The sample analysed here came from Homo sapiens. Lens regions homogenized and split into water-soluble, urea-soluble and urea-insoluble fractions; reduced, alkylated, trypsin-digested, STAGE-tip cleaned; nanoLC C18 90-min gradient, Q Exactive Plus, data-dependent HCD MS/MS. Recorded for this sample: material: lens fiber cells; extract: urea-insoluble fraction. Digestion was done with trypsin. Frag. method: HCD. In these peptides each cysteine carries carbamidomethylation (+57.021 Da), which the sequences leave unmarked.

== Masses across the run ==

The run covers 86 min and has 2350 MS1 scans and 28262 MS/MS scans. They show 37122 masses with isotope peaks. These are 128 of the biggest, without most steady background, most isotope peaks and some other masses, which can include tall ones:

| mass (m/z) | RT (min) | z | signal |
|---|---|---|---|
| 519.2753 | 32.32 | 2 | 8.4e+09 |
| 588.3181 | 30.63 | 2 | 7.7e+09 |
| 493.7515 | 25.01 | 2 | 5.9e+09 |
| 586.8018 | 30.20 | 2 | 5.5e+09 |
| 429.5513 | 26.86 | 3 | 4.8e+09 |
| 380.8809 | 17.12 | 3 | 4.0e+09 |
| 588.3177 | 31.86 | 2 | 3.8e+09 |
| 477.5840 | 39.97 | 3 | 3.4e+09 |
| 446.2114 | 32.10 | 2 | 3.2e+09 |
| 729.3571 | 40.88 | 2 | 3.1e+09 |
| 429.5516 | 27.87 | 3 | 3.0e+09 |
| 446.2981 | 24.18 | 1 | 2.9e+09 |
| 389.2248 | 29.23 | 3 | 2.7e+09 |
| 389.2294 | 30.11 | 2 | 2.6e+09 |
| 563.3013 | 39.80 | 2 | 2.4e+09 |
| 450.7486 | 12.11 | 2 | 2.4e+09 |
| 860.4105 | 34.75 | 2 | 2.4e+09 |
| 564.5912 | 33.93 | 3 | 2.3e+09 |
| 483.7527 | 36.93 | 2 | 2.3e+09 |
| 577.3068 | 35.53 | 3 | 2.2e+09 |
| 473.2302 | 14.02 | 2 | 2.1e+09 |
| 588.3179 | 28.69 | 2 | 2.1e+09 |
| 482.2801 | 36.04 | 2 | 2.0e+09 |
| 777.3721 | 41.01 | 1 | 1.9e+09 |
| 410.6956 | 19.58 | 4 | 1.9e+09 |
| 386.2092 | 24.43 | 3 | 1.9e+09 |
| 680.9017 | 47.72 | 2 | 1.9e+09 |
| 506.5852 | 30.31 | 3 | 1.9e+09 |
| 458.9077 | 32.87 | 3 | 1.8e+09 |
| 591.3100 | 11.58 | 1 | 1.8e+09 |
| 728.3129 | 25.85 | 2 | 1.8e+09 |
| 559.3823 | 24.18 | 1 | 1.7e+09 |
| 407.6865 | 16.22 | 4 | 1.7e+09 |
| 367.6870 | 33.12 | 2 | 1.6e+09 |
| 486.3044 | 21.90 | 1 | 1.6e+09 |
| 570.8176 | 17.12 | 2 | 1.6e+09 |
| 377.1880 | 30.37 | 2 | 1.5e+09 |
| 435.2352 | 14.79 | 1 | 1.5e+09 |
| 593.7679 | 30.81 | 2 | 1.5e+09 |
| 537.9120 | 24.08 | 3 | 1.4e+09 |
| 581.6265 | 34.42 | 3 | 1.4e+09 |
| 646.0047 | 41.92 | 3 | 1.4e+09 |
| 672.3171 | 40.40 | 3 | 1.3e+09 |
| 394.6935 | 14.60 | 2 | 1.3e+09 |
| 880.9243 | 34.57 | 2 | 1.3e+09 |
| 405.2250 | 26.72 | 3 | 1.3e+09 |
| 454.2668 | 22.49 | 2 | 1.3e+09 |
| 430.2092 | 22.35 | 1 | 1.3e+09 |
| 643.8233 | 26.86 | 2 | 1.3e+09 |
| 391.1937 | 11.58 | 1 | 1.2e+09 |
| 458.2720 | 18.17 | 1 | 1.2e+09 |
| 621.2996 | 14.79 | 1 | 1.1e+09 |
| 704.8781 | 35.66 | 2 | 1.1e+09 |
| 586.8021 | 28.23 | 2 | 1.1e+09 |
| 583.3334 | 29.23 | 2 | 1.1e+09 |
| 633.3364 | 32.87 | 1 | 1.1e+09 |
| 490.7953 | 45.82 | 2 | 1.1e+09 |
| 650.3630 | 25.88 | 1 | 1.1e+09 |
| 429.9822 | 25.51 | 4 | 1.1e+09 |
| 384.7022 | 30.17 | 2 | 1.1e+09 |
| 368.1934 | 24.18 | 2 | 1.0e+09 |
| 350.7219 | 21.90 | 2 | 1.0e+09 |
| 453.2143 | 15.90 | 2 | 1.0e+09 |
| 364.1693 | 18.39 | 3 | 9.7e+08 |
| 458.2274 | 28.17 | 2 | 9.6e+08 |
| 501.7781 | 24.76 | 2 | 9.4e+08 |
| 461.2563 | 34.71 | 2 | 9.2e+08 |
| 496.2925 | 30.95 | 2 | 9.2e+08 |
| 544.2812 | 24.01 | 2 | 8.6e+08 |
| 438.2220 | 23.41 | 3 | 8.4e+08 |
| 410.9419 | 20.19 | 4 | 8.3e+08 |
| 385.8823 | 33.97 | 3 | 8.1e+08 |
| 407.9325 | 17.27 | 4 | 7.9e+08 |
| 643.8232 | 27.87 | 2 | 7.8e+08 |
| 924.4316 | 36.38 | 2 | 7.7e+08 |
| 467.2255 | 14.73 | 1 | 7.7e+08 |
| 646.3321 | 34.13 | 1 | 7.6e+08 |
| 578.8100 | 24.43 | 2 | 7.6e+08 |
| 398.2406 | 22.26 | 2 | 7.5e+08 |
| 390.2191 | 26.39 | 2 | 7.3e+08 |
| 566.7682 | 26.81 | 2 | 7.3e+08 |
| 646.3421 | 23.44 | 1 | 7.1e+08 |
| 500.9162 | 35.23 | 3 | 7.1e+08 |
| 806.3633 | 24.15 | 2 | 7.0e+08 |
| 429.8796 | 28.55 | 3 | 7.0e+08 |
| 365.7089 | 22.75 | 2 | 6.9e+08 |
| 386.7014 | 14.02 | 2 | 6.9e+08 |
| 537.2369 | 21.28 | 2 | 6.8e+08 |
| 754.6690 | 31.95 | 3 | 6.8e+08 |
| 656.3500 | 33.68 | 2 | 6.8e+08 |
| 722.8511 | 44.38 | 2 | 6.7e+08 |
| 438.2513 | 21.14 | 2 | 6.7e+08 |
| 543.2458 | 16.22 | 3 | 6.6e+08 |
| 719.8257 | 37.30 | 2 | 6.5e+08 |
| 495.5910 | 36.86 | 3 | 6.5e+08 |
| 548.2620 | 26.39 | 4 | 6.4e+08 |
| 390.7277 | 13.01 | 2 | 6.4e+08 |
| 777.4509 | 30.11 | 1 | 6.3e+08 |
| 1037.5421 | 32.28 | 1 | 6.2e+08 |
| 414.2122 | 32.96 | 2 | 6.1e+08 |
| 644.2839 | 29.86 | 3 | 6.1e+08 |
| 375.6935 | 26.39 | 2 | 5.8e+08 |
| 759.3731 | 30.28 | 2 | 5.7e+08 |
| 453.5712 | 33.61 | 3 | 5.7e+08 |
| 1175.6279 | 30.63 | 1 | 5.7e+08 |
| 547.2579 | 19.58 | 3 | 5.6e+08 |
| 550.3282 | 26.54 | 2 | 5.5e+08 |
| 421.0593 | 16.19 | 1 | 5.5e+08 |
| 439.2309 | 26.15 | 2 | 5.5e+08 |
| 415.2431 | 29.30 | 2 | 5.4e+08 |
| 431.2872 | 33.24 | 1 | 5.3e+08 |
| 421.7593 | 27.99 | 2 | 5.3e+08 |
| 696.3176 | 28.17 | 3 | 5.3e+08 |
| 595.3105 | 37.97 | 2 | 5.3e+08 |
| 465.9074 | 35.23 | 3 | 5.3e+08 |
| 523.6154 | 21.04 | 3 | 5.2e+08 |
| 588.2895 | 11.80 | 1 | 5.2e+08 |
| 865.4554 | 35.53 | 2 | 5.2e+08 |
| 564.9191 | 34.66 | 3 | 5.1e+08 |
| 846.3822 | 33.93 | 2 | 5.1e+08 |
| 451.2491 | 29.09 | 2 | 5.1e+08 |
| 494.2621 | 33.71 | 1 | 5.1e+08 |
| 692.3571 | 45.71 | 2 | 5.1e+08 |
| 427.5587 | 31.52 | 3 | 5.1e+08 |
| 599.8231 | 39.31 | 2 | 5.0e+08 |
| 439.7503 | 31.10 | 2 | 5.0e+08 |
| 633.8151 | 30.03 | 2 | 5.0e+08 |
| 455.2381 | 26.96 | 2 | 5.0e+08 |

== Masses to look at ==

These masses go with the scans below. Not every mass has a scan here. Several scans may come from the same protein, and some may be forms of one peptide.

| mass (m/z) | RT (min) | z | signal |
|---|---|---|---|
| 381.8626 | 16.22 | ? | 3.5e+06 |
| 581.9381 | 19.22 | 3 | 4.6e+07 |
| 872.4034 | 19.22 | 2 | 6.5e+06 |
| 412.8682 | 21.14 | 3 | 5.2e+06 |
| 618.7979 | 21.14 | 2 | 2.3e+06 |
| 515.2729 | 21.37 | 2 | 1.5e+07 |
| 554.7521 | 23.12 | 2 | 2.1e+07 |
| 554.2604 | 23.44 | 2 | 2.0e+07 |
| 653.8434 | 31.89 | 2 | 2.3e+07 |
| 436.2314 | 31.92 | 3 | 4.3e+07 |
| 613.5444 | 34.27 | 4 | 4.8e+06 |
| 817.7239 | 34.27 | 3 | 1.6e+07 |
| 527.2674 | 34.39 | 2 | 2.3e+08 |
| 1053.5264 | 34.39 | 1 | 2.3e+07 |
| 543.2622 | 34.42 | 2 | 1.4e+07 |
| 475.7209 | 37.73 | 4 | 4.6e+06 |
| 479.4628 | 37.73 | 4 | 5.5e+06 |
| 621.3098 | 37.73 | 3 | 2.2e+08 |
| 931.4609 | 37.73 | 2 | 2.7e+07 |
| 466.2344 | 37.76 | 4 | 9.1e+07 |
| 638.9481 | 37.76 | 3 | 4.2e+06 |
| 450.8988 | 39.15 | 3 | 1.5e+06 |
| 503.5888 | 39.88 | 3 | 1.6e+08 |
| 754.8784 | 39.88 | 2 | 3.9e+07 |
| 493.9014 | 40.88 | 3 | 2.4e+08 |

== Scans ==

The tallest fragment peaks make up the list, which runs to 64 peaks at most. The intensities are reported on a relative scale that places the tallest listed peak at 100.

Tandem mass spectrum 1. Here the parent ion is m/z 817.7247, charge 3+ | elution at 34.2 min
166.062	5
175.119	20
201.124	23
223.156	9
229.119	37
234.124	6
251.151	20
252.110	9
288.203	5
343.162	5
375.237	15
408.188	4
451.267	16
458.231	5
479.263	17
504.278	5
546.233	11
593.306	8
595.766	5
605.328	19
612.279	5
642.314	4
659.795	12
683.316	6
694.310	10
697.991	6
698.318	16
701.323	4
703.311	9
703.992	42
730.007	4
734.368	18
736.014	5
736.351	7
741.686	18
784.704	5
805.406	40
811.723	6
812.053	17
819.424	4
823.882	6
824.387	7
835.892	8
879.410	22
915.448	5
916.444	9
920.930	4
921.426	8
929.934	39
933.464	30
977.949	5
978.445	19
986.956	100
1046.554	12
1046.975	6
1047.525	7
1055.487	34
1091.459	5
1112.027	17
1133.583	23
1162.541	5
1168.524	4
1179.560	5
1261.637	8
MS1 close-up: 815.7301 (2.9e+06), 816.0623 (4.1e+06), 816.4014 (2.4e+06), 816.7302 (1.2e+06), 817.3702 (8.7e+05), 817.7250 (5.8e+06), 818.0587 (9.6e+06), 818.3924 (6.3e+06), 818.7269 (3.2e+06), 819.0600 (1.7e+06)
What it could be: unknown

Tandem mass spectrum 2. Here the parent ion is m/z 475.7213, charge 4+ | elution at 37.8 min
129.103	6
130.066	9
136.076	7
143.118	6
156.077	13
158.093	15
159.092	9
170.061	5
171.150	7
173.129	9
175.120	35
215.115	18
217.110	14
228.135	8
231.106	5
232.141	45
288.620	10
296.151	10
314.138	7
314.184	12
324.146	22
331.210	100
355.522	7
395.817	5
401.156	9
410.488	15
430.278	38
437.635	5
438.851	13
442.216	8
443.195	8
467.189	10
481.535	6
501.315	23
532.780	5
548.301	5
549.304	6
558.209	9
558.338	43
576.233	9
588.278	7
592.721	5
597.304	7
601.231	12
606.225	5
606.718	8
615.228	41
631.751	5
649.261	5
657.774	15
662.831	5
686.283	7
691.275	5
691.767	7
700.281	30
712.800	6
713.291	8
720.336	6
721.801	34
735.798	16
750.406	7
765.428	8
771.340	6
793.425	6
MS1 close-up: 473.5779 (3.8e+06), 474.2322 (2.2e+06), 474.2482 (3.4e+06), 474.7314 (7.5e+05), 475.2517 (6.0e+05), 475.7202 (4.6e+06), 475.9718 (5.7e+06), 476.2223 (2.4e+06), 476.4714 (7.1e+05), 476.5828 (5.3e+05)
What it could be:
  HWHDMELQNLGAVVGR, carrying a calcium ion in place of two protons (+37.947 Da) at an undetermined site: probable
Assignments:
- y1, 175.120
- y2, 232.141
- y3, 331.210
- y4, 430.278
- y5, 501.315
- y6, 558.338
- y11(2+), 597.304
- y13(2+), 720.336
- y15(3+), 588.278
- b2, 324.146
- b3(2+), 231.106
- b4, 576.233
- b4(2+), 288.620
- b6(2+), 437.635
- b8(2+), 558.209
- b9(2+), 615.228
- b9(3+), 410.488
- b11(2+), 700.281
- b11(3+), 467.189
- b12(2+), 735.798
- y1-17, 158.093
- y2-17, 215.115
- y3-17, 314.184
- b3-18, 443.195
- b9-18(2+), 606.225
- b9-17(2+), 606.718
- b11-18(2+), 691.275
- b11-17(2+), 691.767
- a2, 296.151
- NL internal, 228.135
- immonium W, 159.092

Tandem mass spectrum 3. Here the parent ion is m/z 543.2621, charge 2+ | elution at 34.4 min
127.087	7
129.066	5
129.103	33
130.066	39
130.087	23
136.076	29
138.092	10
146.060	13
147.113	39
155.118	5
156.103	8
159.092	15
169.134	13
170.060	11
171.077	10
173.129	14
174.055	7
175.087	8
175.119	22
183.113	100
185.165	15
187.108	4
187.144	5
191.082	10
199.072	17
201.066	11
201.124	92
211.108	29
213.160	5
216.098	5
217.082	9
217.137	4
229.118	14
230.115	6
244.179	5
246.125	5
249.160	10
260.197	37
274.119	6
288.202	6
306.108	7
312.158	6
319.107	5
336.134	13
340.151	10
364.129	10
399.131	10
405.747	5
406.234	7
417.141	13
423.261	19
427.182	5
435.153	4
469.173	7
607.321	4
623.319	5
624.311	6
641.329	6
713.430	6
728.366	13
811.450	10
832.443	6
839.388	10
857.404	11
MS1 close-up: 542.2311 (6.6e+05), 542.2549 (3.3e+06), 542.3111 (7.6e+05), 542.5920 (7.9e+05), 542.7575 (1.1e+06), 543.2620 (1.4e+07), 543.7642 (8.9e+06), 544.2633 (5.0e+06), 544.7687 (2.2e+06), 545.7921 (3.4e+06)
What it could be:
  EVESW(+31.99)YLK: probable
Assignments:
- y1, 147.113
- y2, 260.197
- y3, 423.261
- y4, 641.329
- y5, 728.366
- y6, 857.404
- b2, 229.118
- y1-18, 129.103
- y1-17, 130.087
- y3-17, 406.234
- y4-18, 623.319
- y6-18, 839.388
- b2-18, 211.108
- b3-18, 340.151
- b4-18, 427.182
- a2, 201.124
- ES-18 internal, 199.072
- ES internal, 217.082
- SW(+31.99) internal, 306.108
- ESW(+31.99)-18 internal, 417.141
- ESW(+31.99) internal, 435.153
- SW(+31.99)Y internal, 469.173
- immonium Y, 136.076
- immonium W, 159.092

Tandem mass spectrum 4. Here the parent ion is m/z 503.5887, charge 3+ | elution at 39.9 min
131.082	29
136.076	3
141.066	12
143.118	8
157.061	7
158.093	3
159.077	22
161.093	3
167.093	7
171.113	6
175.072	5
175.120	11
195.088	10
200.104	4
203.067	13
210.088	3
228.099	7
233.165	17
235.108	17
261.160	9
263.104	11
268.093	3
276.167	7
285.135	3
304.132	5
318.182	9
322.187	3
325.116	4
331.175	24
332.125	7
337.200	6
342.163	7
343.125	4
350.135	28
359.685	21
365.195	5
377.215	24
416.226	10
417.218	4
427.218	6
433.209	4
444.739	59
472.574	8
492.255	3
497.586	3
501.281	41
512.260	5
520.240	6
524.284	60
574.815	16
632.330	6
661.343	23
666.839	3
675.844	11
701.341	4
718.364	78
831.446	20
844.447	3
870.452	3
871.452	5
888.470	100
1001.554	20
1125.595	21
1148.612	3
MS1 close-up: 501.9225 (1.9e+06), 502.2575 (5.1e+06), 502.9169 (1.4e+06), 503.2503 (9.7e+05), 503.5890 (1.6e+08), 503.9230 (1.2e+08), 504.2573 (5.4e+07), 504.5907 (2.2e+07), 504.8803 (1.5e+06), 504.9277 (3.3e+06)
What it could be:
  GTSDFLGLGHFTTR: confident
Assignments:
- y1, 175.120
- y2, 276.167
- y3, 377.215
- y4, 524.284
- y5, 661.343
- y5(2+), 331.175
- y6, 718.364
- y6(2+), 359.685
- y7, 831.446
- y7(2+), 416.226
- y8, 888.470
- y8(2+), 444.739
- y9, 1001.554
- y9(2+), 501.281
- y10(2+), 574.815
- y11(2+), 632.330
- y12(2+), 675.844
- b2, 159.077
- y1-17, 158.093
- y6-17, 701.341
- y8-18, 870.452
- y8-17, 871.452
- y12-18(2+), 666.839
- b2-18, 141.066
- b3-18, 228.099
- b4-18, 343.125
- a2, 131.082
- prec-18(3+), 497.586
- LG-28 internal, 143.118
- GH-28 internal, 167.093
- LG internal, 171.113
- SD-28 internal, 175.072
- GH internal, 195.088
- SD internal, 203.067
- FL-28 internal, 233.165
- DF-28 internal, 235.108
- FL internal, 261.160
- DF internal, 263.104
- HF internal, 285.135
- FLG internal, 318.182
- SDF-18 internal, 332.125
- SDF internal, 350.135
- GLGH internal, 365.195
- DFLG internal, 433.209

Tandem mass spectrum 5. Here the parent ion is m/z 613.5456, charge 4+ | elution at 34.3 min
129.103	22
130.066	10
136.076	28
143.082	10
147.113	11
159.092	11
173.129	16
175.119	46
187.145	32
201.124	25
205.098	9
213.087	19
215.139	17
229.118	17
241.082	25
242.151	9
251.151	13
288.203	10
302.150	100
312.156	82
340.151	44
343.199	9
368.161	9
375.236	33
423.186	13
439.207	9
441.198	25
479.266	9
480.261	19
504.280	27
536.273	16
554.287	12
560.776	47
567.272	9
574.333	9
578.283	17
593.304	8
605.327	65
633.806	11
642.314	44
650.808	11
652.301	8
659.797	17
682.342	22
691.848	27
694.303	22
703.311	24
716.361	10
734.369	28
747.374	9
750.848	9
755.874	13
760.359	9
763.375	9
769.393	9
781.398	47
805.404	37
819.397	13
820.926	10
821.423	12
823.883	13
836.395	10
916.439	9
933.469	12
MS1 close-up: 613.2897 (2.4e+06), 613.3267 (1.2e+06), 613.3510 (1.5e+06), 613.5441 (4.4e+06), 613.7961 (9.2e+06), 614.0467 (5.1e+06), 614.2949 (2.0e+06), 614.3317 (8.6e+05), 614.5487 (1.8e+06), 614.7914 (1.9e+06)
What it could be: unknown

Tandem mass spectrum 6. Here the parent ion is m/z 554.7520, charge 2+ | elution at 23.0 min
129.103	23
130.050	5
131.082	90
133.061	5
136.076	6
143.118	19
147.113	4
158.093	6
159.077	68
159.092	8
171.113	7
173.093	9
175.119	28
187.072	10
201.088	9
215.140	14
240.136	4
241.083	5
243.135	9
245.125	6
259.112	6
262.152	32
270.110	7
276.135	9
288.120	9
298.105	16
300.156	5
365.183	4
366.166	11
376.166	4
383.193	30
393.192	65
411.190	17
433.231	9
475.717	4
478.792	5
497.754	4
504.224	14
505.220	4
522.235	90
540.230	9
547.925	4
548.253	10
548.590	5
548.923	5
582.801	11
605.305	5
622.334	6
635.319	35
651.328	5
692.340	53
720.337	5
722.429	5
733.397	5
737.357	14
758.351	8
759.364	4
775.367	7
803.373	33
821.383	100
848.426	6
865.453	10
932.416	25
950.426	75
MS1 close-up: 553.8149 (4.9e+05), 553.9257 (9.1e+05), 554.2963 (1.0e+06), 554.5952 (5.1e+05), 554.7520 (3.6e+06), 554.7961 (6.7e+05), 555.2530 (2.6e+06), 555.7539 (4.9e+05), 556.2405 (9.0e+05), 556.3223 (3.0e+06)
What it could be:
  SAEQ(+0.98)GLEMSR: confident
Assignments:
- y1, 175.119
- y2, 262.152
- y3, 393.192
- y4, 522.235
- y5, 635.319
- y6, 692.340
- y7, 821.383
- y8, 950.426
- y8(2+), 475.717
- b2, 159.077
- b3, 288.120
- y1-17, 158.093
- y2-17, 245.125
- y3-17, 376.166
- y4-18, 504.224
- y7-18, 803.373
- y8-18, 932.416
- b3-18, 270.110
- a2, 131.082
- GL-28 internal, 143.118
- GL internal, 171.113
- AE-28 internal, 173.093
- Q(+0.98)G internal, 187.072
- AE internal, 201.088
- LE-28 internal, 215.140
- LE internal, 243.135
- Q(+0.98)GL internal, 300.156

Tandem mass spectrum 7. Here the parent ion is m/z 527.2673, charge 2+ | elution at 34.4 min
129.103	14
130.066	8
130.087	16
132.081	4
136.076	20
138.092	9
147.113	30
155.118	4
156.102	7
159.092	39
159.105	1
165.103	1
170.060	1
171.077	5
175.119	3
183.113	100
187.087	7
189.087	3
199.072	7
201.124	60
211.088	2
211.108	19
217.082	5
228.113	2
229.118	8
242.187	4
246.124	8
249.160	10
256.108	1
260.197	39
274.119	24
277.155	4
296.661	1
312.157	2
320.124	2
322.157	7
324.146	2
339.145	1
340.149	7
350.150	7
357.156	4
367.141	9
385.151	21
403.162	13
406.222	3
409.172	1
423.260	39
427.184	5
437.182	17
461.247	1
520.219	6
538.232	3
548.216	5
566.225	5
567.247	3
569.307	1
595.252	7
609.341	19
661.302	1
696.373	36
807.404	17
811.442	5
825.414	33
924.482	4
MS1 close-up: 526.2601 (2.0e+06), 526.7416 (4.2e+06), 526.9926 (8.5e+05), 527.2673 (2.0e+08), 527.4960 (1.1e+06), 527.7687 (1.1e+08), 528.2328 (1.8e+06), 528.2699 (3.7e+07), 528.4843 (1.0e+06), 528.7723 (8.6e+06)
Relative to scan 3, the neutral mass is about 31.99 Da lighter. Shared peaks include that scan's b2, y1, y2 and y3. Shifted by that mass: scan 3's y4 to 609.341, y5 to 696.373, y6 to 825.414.
What it could be:
  EVESWYLK: confident
Assignments:
- y1, 147.113
- y2, 260.197
- y3, 423.260
- y4, 609.341
- y5, 696.373
- y6, 825.414
- y7, 924.482
- b2, 229.118
- y1-18, 129.103
- y1-17, 130.087
- y2-18, 242.187
- y4-17(2+), 296.661
- y6-18, 807.404
- b2-18, 211.108
- b3-18, 340.149
- b4-18, 427.184
- a2, 201.124
- ES-28 internal, 189.087
- ES-18 internal, 199.072
- ES internal, 217.082
- SW-28 internal, 246.124
- YL-28 internal, 249.160
- SW-18 internal, 256.108
- SW internal, 274.119
- YL internal, 277.155
- WY-28 internal, 322.157
- WY internal, 350.150
- ESW-18 internal, 385.151
- ESW internal, 403.162
- SWY internal, 437.182
- ESWY internal, 566.225
- immonium Y, 136.076
- immonium W, 159.092

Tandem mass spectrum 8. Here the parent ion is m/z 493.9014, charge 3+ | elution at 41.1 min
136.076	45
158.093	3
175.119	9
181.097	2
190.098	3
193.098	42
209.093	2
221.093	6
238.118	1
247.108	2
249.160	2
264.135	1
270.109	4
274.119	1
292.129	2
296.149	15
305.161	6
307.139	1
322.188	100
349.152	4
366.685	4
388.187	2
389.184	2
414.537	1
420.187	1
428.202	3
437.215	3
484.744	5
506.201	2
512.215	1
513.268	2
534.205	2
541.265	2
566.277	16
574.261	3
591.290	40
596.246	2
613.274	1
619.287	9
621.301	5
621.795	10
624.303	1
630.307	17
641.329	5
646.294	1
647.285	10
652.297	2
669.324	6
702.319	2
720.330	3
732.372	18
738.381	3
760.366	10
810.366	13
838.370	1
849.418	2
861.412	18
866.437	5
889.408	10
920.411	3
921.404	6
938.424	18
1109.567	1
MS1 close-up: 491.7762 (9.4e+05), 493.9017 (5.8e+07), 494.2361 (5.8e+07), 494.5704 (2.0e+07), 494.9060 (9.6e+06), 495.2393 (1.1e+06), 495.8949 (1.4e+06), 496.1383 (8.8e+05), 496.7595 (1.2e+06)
What it could be: no peptide assigned

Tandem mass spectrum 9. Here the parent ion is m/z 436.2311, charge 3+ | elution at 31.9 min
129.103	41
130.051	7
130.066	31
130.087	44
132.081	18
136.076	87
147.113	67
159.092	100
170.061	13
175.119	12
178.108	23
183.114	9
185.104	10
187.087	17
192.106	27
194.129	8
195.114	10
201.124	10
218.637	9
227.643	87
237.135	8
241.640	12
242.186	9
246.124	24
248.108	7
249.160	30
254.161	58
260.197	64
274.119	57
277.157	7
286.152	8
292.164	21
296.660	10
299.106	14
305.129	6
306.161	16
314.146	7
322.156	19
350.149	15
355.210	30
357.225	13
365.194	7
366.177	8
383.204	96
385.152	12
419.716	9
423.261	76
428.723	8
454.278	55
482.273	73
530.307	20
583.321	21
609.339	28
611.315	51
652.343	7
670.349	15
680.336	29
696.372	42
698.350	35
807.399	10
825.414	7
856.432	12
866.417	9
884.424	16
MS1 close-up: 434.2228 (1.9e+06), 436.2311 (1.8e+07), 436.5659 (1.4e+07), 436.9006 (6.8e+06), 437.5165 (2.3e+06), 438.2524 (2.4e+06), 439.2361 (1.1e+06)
Relative to scan 7, the neutral mass is about 253.15 Da heavier. Shared peaks include that scan's y1, y2, y3, y4, y5 and y6. Moved by the same mass: scan 7's b2 to 482.273 (b4 here).
What it could be:
  PREVESWYLK: confident
Assignments:
- y1, 147.113
- y2, 260.197
- y3, 423.261
- y4, 609.339
- y5, 696.372
- y6, 825.414
- b2, 254.161
- b3, 383.204
- b3(2+), 192.106
- b4, 482.273
- b4(2+), 241.640
- b5, 611.315
- b5(2+), 306.161
- b6, 698.350
- b7, 884.424
- y1-18, 129.103
- y1-17, 130.087
- y2-18, 242.186
- y4-17(2+), 296.660
- y6-18, 807.399
- b2-17, 237.135
- b3-18, 365.194
- b3-17, 366.177
- b6-18, 680.336
- b7-18, 866.417
- a3, 355.210
- a4, 454.278
- a5, 583.321
- a6, 670.349
- a7, 856.432
- SW-28 internal, 246.124
- YL-28 internal, 249.160
- SW internal, 274.119
- YL internal, 277.157
- RE internal, 286.152
- WY-28 internal, 322.156
- WY internal, 350.149
- immonium Y, 136.076
- immonium W, 159.092

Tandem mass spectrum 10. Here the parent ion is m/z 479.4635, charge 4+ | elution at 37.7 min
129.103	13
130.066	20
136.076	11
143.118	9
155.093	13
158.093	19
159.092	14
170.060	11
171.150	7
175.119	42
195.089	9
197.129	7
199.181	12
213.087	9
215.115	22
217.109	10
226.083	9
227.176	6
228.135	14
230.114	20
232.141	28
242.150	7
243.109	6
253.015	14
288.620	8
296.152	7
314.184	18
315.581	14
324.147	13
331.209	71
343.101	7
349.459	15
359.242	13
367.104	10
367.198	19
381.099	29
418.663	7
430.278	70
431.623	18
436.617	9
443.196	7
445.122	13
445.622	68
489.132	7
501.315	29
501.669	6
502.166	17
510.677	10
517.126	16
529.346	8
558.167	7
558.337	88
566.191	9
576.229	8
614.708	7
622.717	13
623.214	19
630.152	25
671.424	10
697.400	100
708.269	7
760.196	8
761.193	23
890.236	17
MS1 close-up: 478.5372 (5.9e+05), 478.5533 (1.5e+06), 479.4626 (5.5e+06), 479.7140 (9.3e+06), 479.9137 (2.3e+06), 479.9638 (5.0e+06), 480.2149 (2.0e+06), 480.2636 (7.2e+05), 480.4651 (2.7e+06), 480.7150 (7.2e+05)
Relative to scan 2, this peptide measures about 14.97 Da heavier. Recurring here: that scan's b4, b4(2+), y1, y2, y3, y4, y5 and y6. Shifted by that mass, divided by the ion's charge: scan 2's b6(2+) to 445.122, b9(2+) to 622.717.
What it could be:
  HWHDMELQNLGAVVGR with an iron(III) ion in place of three protons (+52.911 Da) (unlocalised): probable
Assignments:
- y1, 175.119
- y2, 232.141
- y3, 331.209
- y4, 430.278
- y5, 501.315
- y6, 558.337
- y7, 671.424
- b2, 324.147
- b4, 576.229
- b4(2+), 288.620
- b6(2+), 445.122
- b9(2+), 622.717
- y1-17, 158.093
- y2-17, 215.115
- y3-17, 314.184
- b3-18, 443.196
- a2, 296.152
- NL internal, 228.135
- LQ internal, 242.150
- QN internal, 243.109
- immonium W, 159.092
- b9(2+) 13C, 623.214

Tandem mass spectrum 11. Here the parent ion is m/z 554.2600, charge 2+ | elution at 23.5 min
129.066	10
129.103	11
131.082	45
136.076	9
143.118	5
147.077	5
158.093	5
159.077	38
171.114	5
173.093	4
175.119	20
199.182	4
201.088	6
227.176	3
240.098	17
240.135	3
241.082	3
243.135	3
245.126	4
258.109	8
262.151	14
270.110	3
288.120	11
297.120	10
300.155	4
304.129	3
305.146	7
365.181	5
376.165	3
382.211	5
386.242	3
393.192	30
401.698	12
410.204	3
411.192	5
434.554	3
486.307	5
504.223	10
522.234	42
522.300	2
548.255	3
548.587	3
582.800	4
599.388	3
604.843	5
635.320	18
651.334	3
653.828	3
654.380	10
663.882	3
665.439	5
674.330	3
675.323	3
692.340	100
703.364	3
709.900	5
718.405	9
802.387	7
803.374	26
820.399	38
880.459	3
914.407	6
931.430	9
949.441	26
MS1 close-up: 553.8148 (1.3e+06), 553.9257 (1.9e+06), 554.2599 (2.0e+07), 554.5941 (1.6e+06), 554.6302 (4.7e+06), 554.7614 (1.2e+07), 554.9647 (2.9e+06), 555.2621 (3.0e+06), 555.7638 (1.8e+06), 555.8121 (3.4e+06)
Relative to scan 6, this peptide measures about 0.98 Da lighter. Recurring here: that scan's b2, b3, y1, y2, y3, y4, y5 and y6. Moved by the same mass: scan 6's y7 to 820.399, y8 to 949.441.
What it could be:
  SAEQGLEMSR: confident
Assignments:
- y1, 175.119
- y2, 262.151
- y3, 393.192
- y4, 522.234
- y5, 635.320
- y6, 692.340
- y7, 820.399
- y8, 949.441
- b2, 159.077
- b3, 288.120
- y1-17, 158.093
- y2-17, 245.126
- y3-17, 376.165
- y4-18, 504.223
- y6-18, 674.330
- y7-18, 802.387
- y7-17, 803.374
- y7-18(2+), 401.698
- y8-18, 931.430
- b3-18, 270.110
- a2, 131.082
- GL-28 internal, 143.118
- GL internal, 171.114
- AE-28 internal, 173.093
- AE internal, 201.088
- EQ-18 internal, 240.098
- LE internal, 243.135
- EQ internal, 258.109
- GLE internal, 300.155

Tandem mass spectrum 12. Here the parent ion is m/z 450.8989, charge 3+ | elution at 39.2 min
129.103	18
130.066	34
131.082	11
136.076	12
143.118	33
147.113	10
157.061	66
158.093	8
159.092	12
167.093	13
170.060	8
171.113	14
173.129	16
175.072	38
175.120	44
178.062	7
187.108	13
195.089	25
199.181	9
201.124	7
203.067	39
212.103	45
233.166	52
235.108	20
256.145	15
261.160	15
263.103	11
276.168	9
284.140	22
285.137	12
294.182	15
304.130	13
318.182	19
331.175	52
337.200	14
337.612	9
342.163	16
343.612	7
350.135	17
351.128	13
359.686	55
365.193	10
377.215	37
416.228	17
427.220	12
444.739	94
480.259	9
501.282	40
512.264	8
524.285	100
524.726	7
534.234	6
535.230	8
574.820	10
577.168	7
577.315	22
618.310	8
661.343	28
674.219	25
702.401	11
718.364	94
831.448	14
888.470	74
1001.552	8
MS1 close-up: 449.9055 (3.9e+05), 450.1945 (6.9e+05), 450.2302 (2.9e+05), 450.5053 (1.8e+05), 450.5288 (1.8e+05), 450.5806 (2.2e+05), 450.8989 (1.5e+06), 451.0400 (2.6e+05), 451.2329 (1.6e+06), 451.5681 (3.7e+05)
Against scan 4, this peptide measures about 158.07 Da lighter. The peaks in common include that scan's y6(2+), y7, y7(2+), y8, y8(2+), y9, y9(2+) and y10(2+).
What it could be:
  SDFLGLGHFTTR: confident
Assignments:
- y1, 175.120
- y2, 276.168
- y3, 377.215
- y4, 524.285
- y5, 661.343
- y5(2+), 331.175
- y6, 718.364
- y6(2+), 359.686
- y7, 831.448
- y7(2+), 416.228
- y8, 888.470
- y8(2+), 444.739
- y9, 1001.552
- y9(2+), 501.282
- y10(2+), 574.820
- b2, 203.067
- b3, 350.135
- y1-17, 158.093
- a2, 175.072
- LG-28 internal, 143.118
- GH-28 internal, 167.093
- LG internal, 171.113
- GH internal, 195.089
- FL-28 internal, 233.166
- DF-28 internal, 235.108
- FL internal, 261.160
- DF internal, 263.103
- HF internal, 285.137
- FLG internal, 318.182
- GLGH internal, 365.193

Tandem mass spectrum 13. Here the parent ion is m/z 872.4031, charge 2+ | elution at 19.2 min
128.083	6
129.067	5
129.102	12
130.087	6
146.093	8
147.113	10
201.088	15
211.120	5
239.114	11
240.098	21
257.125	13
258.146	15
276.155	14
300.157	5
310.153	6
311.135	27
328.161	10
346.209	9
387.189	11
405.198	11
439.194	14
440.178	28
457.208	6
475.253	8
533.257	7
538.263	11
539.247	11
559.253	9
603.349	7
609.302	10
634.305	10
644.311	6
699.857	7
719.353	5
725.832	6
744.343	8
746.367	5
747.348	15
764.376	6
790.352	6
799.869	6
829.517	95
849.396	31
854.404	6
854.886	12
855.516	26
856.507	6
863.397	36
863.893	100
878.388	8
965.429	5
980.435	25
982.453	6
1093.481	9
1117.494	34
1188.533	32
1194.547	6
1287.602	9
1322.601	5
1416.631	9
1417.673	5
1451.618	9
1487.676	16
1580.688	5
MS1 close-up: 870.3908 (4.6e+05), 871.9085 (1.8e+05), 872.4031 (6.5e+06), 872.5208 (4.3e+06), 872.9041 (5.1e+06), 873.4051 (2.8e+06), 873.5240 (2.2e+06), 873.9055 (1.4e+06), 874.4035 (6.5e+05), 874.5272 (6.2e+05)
What it could be:
  QQAEVAHMSQTQEEK: confident
Assignments:
- y1, 147.113
- y2, 276.155
- y3, 405.198
- y4, 533.257
- y5, 634.305
- y7, 849.396
- y8, 980.435
- y9, 1117.494
- y9(2+), 559.253
- y10, 1188.533
- y11, 1287.602
- y11(2+), 644.311
- y12, 1416.631
- y13, 1487.676
- y13(2+), 744.343
- b2, 257.125
- b3, 328.161
- b4, 457.208
- b7, 764.376
- y1-18, 129.102
- y1-17, 130.087
- y2-18, 258.146
- y3-18, 387.189
- b2-18, 239.114
- b2-17, 240.098
- b3-18, 310.153
- b3-17, 311.135
- b4-18, 439.194
- b4-17, 440.178
- b5-18, 538.263
- b5-17, 539.247
- b6-18, 609.302
- b7-17, 747.348
- b8-17, 878.388
- b10-17, 1093.481
- b13-17, 1451.618
- b14-18(2+), 790.352
- prec-18(2+), 863.397
- prec-17(2+), 863.893
- AE internal, 201.088
- AEV internal, 300.157

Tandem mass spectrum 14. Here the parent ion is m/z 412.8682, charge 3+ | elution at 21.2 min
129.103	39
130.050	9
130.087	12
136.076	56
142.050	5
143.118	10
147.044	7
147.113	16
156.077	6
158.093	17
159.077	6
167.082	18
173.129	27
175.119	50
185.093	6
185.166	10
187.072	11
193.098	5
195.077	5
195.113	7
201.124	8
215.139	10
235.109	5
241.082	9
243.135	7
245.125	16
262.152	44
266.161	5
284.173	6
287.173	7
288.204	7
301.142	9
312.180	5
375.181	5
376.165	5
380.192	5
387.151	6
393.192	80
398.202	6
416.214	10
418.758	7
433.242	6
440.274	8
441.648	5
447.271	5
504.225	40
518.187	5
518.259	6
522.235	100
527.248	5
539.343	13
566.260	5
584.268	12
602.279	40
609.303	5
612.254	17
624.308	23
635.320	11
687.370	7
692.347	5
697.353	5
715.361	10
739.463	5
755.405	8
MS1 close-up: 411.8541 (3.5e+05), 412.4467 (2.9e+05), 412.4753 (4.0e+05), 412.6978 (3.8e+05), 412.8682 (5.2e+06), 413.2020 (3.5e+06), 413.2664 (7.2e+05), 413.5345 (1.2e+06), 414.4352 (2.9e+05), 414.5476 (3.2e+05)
Against scan 6, the neutral mass is about 128.09 Da heavier. Recurring here: that scan's y1, y2, y3, y4, y5 and y6. Shifted by that mass: that scan's b2 to 287.173 (b3 here), b3 to 416.214 (b4 here).
What it could be:
  KSAEQ(+0.98)GLEMSR: confident
Assignments:
- y1, 175.119
- y2, 262.152
- y3, 393.192
- y4, 522.235
- y5, 635.320
- y6, 692.347
- b3, 287.173
- b4, 416.214
- b6, 602.279
- b7, 715.361
- y1-17, 158.093
- y2-17, 245.125
- y3-18, 375.181
- y3-17, 376.165
- y4-18, 504.225
- b4-18, 398.202
- b5-18, 527.248
- b6-18, 584.268
- b7-18, 697.353
- a7, 687.370
- SA internal, 159.077
- Q(+0.98)G internal, 187.072
- LE-28 internal, 215.139
- LE internal, 243.135
- AEQ(+0.98)G internal, 387.151

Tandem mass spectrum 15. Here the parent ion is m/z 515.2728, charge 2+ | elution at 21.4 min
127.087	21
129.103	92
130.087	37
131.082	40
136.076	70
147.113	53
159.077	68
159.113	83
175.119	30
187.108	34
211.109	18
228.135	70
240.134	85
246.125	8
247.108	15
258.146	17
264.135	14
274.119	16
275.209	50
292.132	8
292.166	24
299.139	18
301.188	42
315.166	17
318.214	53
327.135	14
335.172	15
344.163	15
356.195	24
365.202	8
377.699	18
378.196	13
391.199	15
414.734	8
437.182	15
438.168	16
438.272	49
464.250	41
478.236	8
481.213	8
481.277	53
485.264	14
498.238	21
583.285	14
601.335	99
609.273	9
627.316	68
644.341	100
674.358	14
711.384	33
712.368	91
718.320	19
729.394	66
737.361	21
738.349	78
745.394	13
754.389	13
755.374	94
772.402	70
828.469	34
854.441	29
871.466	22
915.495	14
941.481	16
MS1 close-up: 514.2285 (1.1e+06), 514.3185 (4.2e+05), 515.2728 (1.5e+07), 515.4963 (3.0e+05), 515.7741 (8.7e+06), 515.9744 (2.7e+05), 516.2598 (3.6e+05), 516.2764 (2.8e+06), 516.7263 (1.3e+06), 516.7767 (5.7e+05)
What it could be:
  ASVQYYK(+43.01)K: probable
Assignments:
- y1, 147.113
- y2, 318.214
- y3, 481.277
- y4, 644.341
- y5, 772.402
- y6, 871.466
- b2, 159.077
- b3, 258.146
- y1-18, 129.103
- y1-17, 130.087
- y2-17, 301.188
- y3-17, 464.250
- y4-17, 627.316
- y5-17, 755.374
- y5-17(2+), 378.196
- y6-17, 854.441
- y7-17, 941.481
- b3-18, 240.134
- a2, 131.082
- SV-28 internal, 159.113
- SV internal, 187.108
- VQ internal, 228.135
- QY-28 internal, 264.135
- QY internal, 292.132
- YY-28 internal, 299.139
- SVQ internal, 315.166
- YY internal, 327.135
- YK(+43.01) internal, 335.172
- VQY internal, 391.199
- YYK(+43.01) internal, 498.238
- immonium Y, 136.076

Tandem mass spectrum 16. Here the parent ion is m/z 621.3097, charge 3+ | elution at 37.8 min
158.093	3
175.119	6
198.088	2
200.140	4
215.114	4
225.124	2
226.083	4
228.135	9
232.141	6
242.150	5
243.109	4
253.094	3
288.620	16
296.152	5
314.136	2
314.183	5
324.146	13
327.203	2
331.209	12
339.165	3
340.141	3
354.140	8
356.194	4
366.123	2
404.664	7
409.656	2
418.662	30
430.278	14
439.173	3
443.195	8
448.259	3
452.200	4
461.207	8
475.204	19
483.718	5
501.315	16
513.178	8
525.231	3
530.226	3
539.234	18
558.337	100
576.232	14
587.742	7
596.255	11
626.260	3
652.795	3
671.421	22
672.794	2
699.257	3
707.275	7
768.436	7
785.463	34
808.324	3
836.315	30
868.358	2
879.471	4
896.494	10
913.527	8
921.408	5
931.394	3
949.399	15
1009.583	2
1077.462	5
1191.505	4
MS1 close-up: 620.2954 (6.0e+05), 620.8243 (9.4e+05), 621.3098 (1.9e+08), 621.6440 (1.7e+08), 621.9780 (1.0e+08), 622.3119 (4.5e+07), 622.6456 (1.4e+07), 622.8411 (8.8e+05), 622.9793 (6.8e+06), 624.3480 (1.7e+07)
Against scan 2, this peptide measures about 37.95 Da lighter. Recurring here: scan 2's b4, b4(2+), y1, y2, y3, y4, y5 and y6. Moved by the same mass, divided by the ion's charge: that scan's b6(2+) to 418.662, b8(2+) to 539.234, b9(2+) to 596.255.
What it could be:
  HWHDMELQNLGAVVGR: confident
Assignments:
- y1, 175.119
- y2, 232.141
- y3, 331.209
- y4, 430.278
- y5, 501.315
- y6, 558.337
- y7, 671.421
- y8, 785.463
- y9, 913.527
- b2, 324.146
- b3, 461.207
- b4, 576.232
- b4(2+), 288.620
- b5, 707.275
- b5(2+), 354.140
- b6, 836.315
- b6(2+), 418.662
- b7, 949.399
- b7(2+), 475.204
- b8, 1077.462
- b8(2+), 539.234
- b9, 1191.505
- b9(2+), 596.255
- b10(2+), 652.795
- y1-17, 158.093
- y2-17, 215.114
- y3-17, 314.183
- y8-17, 768.436
- y9-17, 896.494
- y10-17, 1009.583
- b3-18, 443.195
- b6-18(2+), 409.656
- b7-18, 931.394
- b8-18(2+), 530.226
- b9-17(2+), 587.742
- b11-17(2+), 672.794
- a2, 296.152
- a6, 808.324
- a7, 921.408
- NL-28 internal, 200.140
- NL internal, 228.135
- LQ internal, 242.150
- QN internal, 243.109
- HD internal, 253.094
- GAVV internal, 327.203
- LQN internal, 356.194
- WHD internal, 439.173
- HDME internal, 513.178

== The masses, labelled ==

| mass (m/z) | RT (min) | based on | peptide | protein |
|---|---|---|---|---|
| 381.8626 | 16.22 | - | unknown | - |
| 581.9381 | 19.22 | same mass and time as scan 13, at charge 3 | QQAEVAHMSQTQEEK | BFSP2 |
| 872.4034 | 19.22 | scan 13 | QQAEVAHMSQTQEEK | BFSP2 |
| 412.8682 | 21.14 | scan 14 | KSAEQ(+0.98)GLEMSR | LCTL |
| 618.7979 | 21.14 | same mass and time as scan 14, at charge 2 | KSAEQ(+0.98)GLEMSR | LCTL |
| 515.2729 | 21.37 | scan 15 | ASVQYYK(+43.01)K | LCTL |
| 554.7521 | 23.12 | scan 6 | SAEQ(+0.98)GLEMSR | LCTL |
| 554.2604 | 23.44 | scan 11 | SAEQGLEMSR | LCTL |
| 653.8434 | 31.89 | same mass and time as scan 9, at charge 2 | PREVESWYLK | LCTL |
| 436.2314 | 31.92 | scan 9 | PREVESWYLK | LCTL |
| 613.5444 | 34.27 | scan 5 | unknown | - |
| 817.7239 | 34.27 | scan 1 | unknown | - |
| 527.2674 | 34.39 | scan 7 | EVESWYLK | LCTL |
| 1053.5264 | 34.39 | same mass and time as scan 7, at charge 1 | EVESWYLK | LCTL |
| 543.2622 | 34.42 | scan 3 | EVESW(+31.99)YLK | LCTL |
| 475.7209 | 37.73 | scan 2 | HWHDMELQNLGAVVGR with a calcium ion in place of two protons (+37.947 Da) (unlocalised) | BFSP2 |
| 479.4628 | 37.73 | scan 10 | HWHDMELQNLGAVVGR, carrying an iron(III) ion in place of three protons (+52.911 Da) at an undetermined site | BFSP2 |
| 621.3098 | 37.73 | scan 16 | HWHDMELQNLGAVVGR | BFSP2 |
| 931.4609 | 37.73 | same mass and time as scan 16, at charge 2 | HWHDMELQNLGAVVGR | BFSP2 |
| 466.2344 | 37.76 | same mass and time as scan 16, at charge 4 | HWHDMELQNLGAVVGR | BFSP2 |
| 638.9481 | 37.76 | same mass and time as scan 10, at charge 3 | HWHDMELQNLGAVVGR + an iron(III) ion in place of three protons (+52.911 Da) (site open) | BFSP2 |
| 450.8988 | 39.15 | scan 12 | SDFLGLGHFTTR | LCTL |
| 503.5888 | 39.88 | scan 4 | GTSDFLGLGHFTTR | LCTL |
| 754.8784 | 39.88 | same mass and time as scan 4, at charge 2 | GTSDFLGLGHFTTR | LCTL |
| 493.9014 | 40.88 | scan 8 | unknown | - |

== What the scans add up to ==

- Scans 2, 10, 13 and 16: 2 peptides of Phakinin (BFSP2, Q13515). These scans cover residues 298-312 and 354-369 of its 415 residues.
- Scans 3, 4, 6, 7, 9, 11, 12, 14 and 15: 7 peptides of Lactase-like protein (LCTL, Q6UWM7). These scans cover residues 310-320, 334-347, 489-496 and 506-515 of its 567 residues.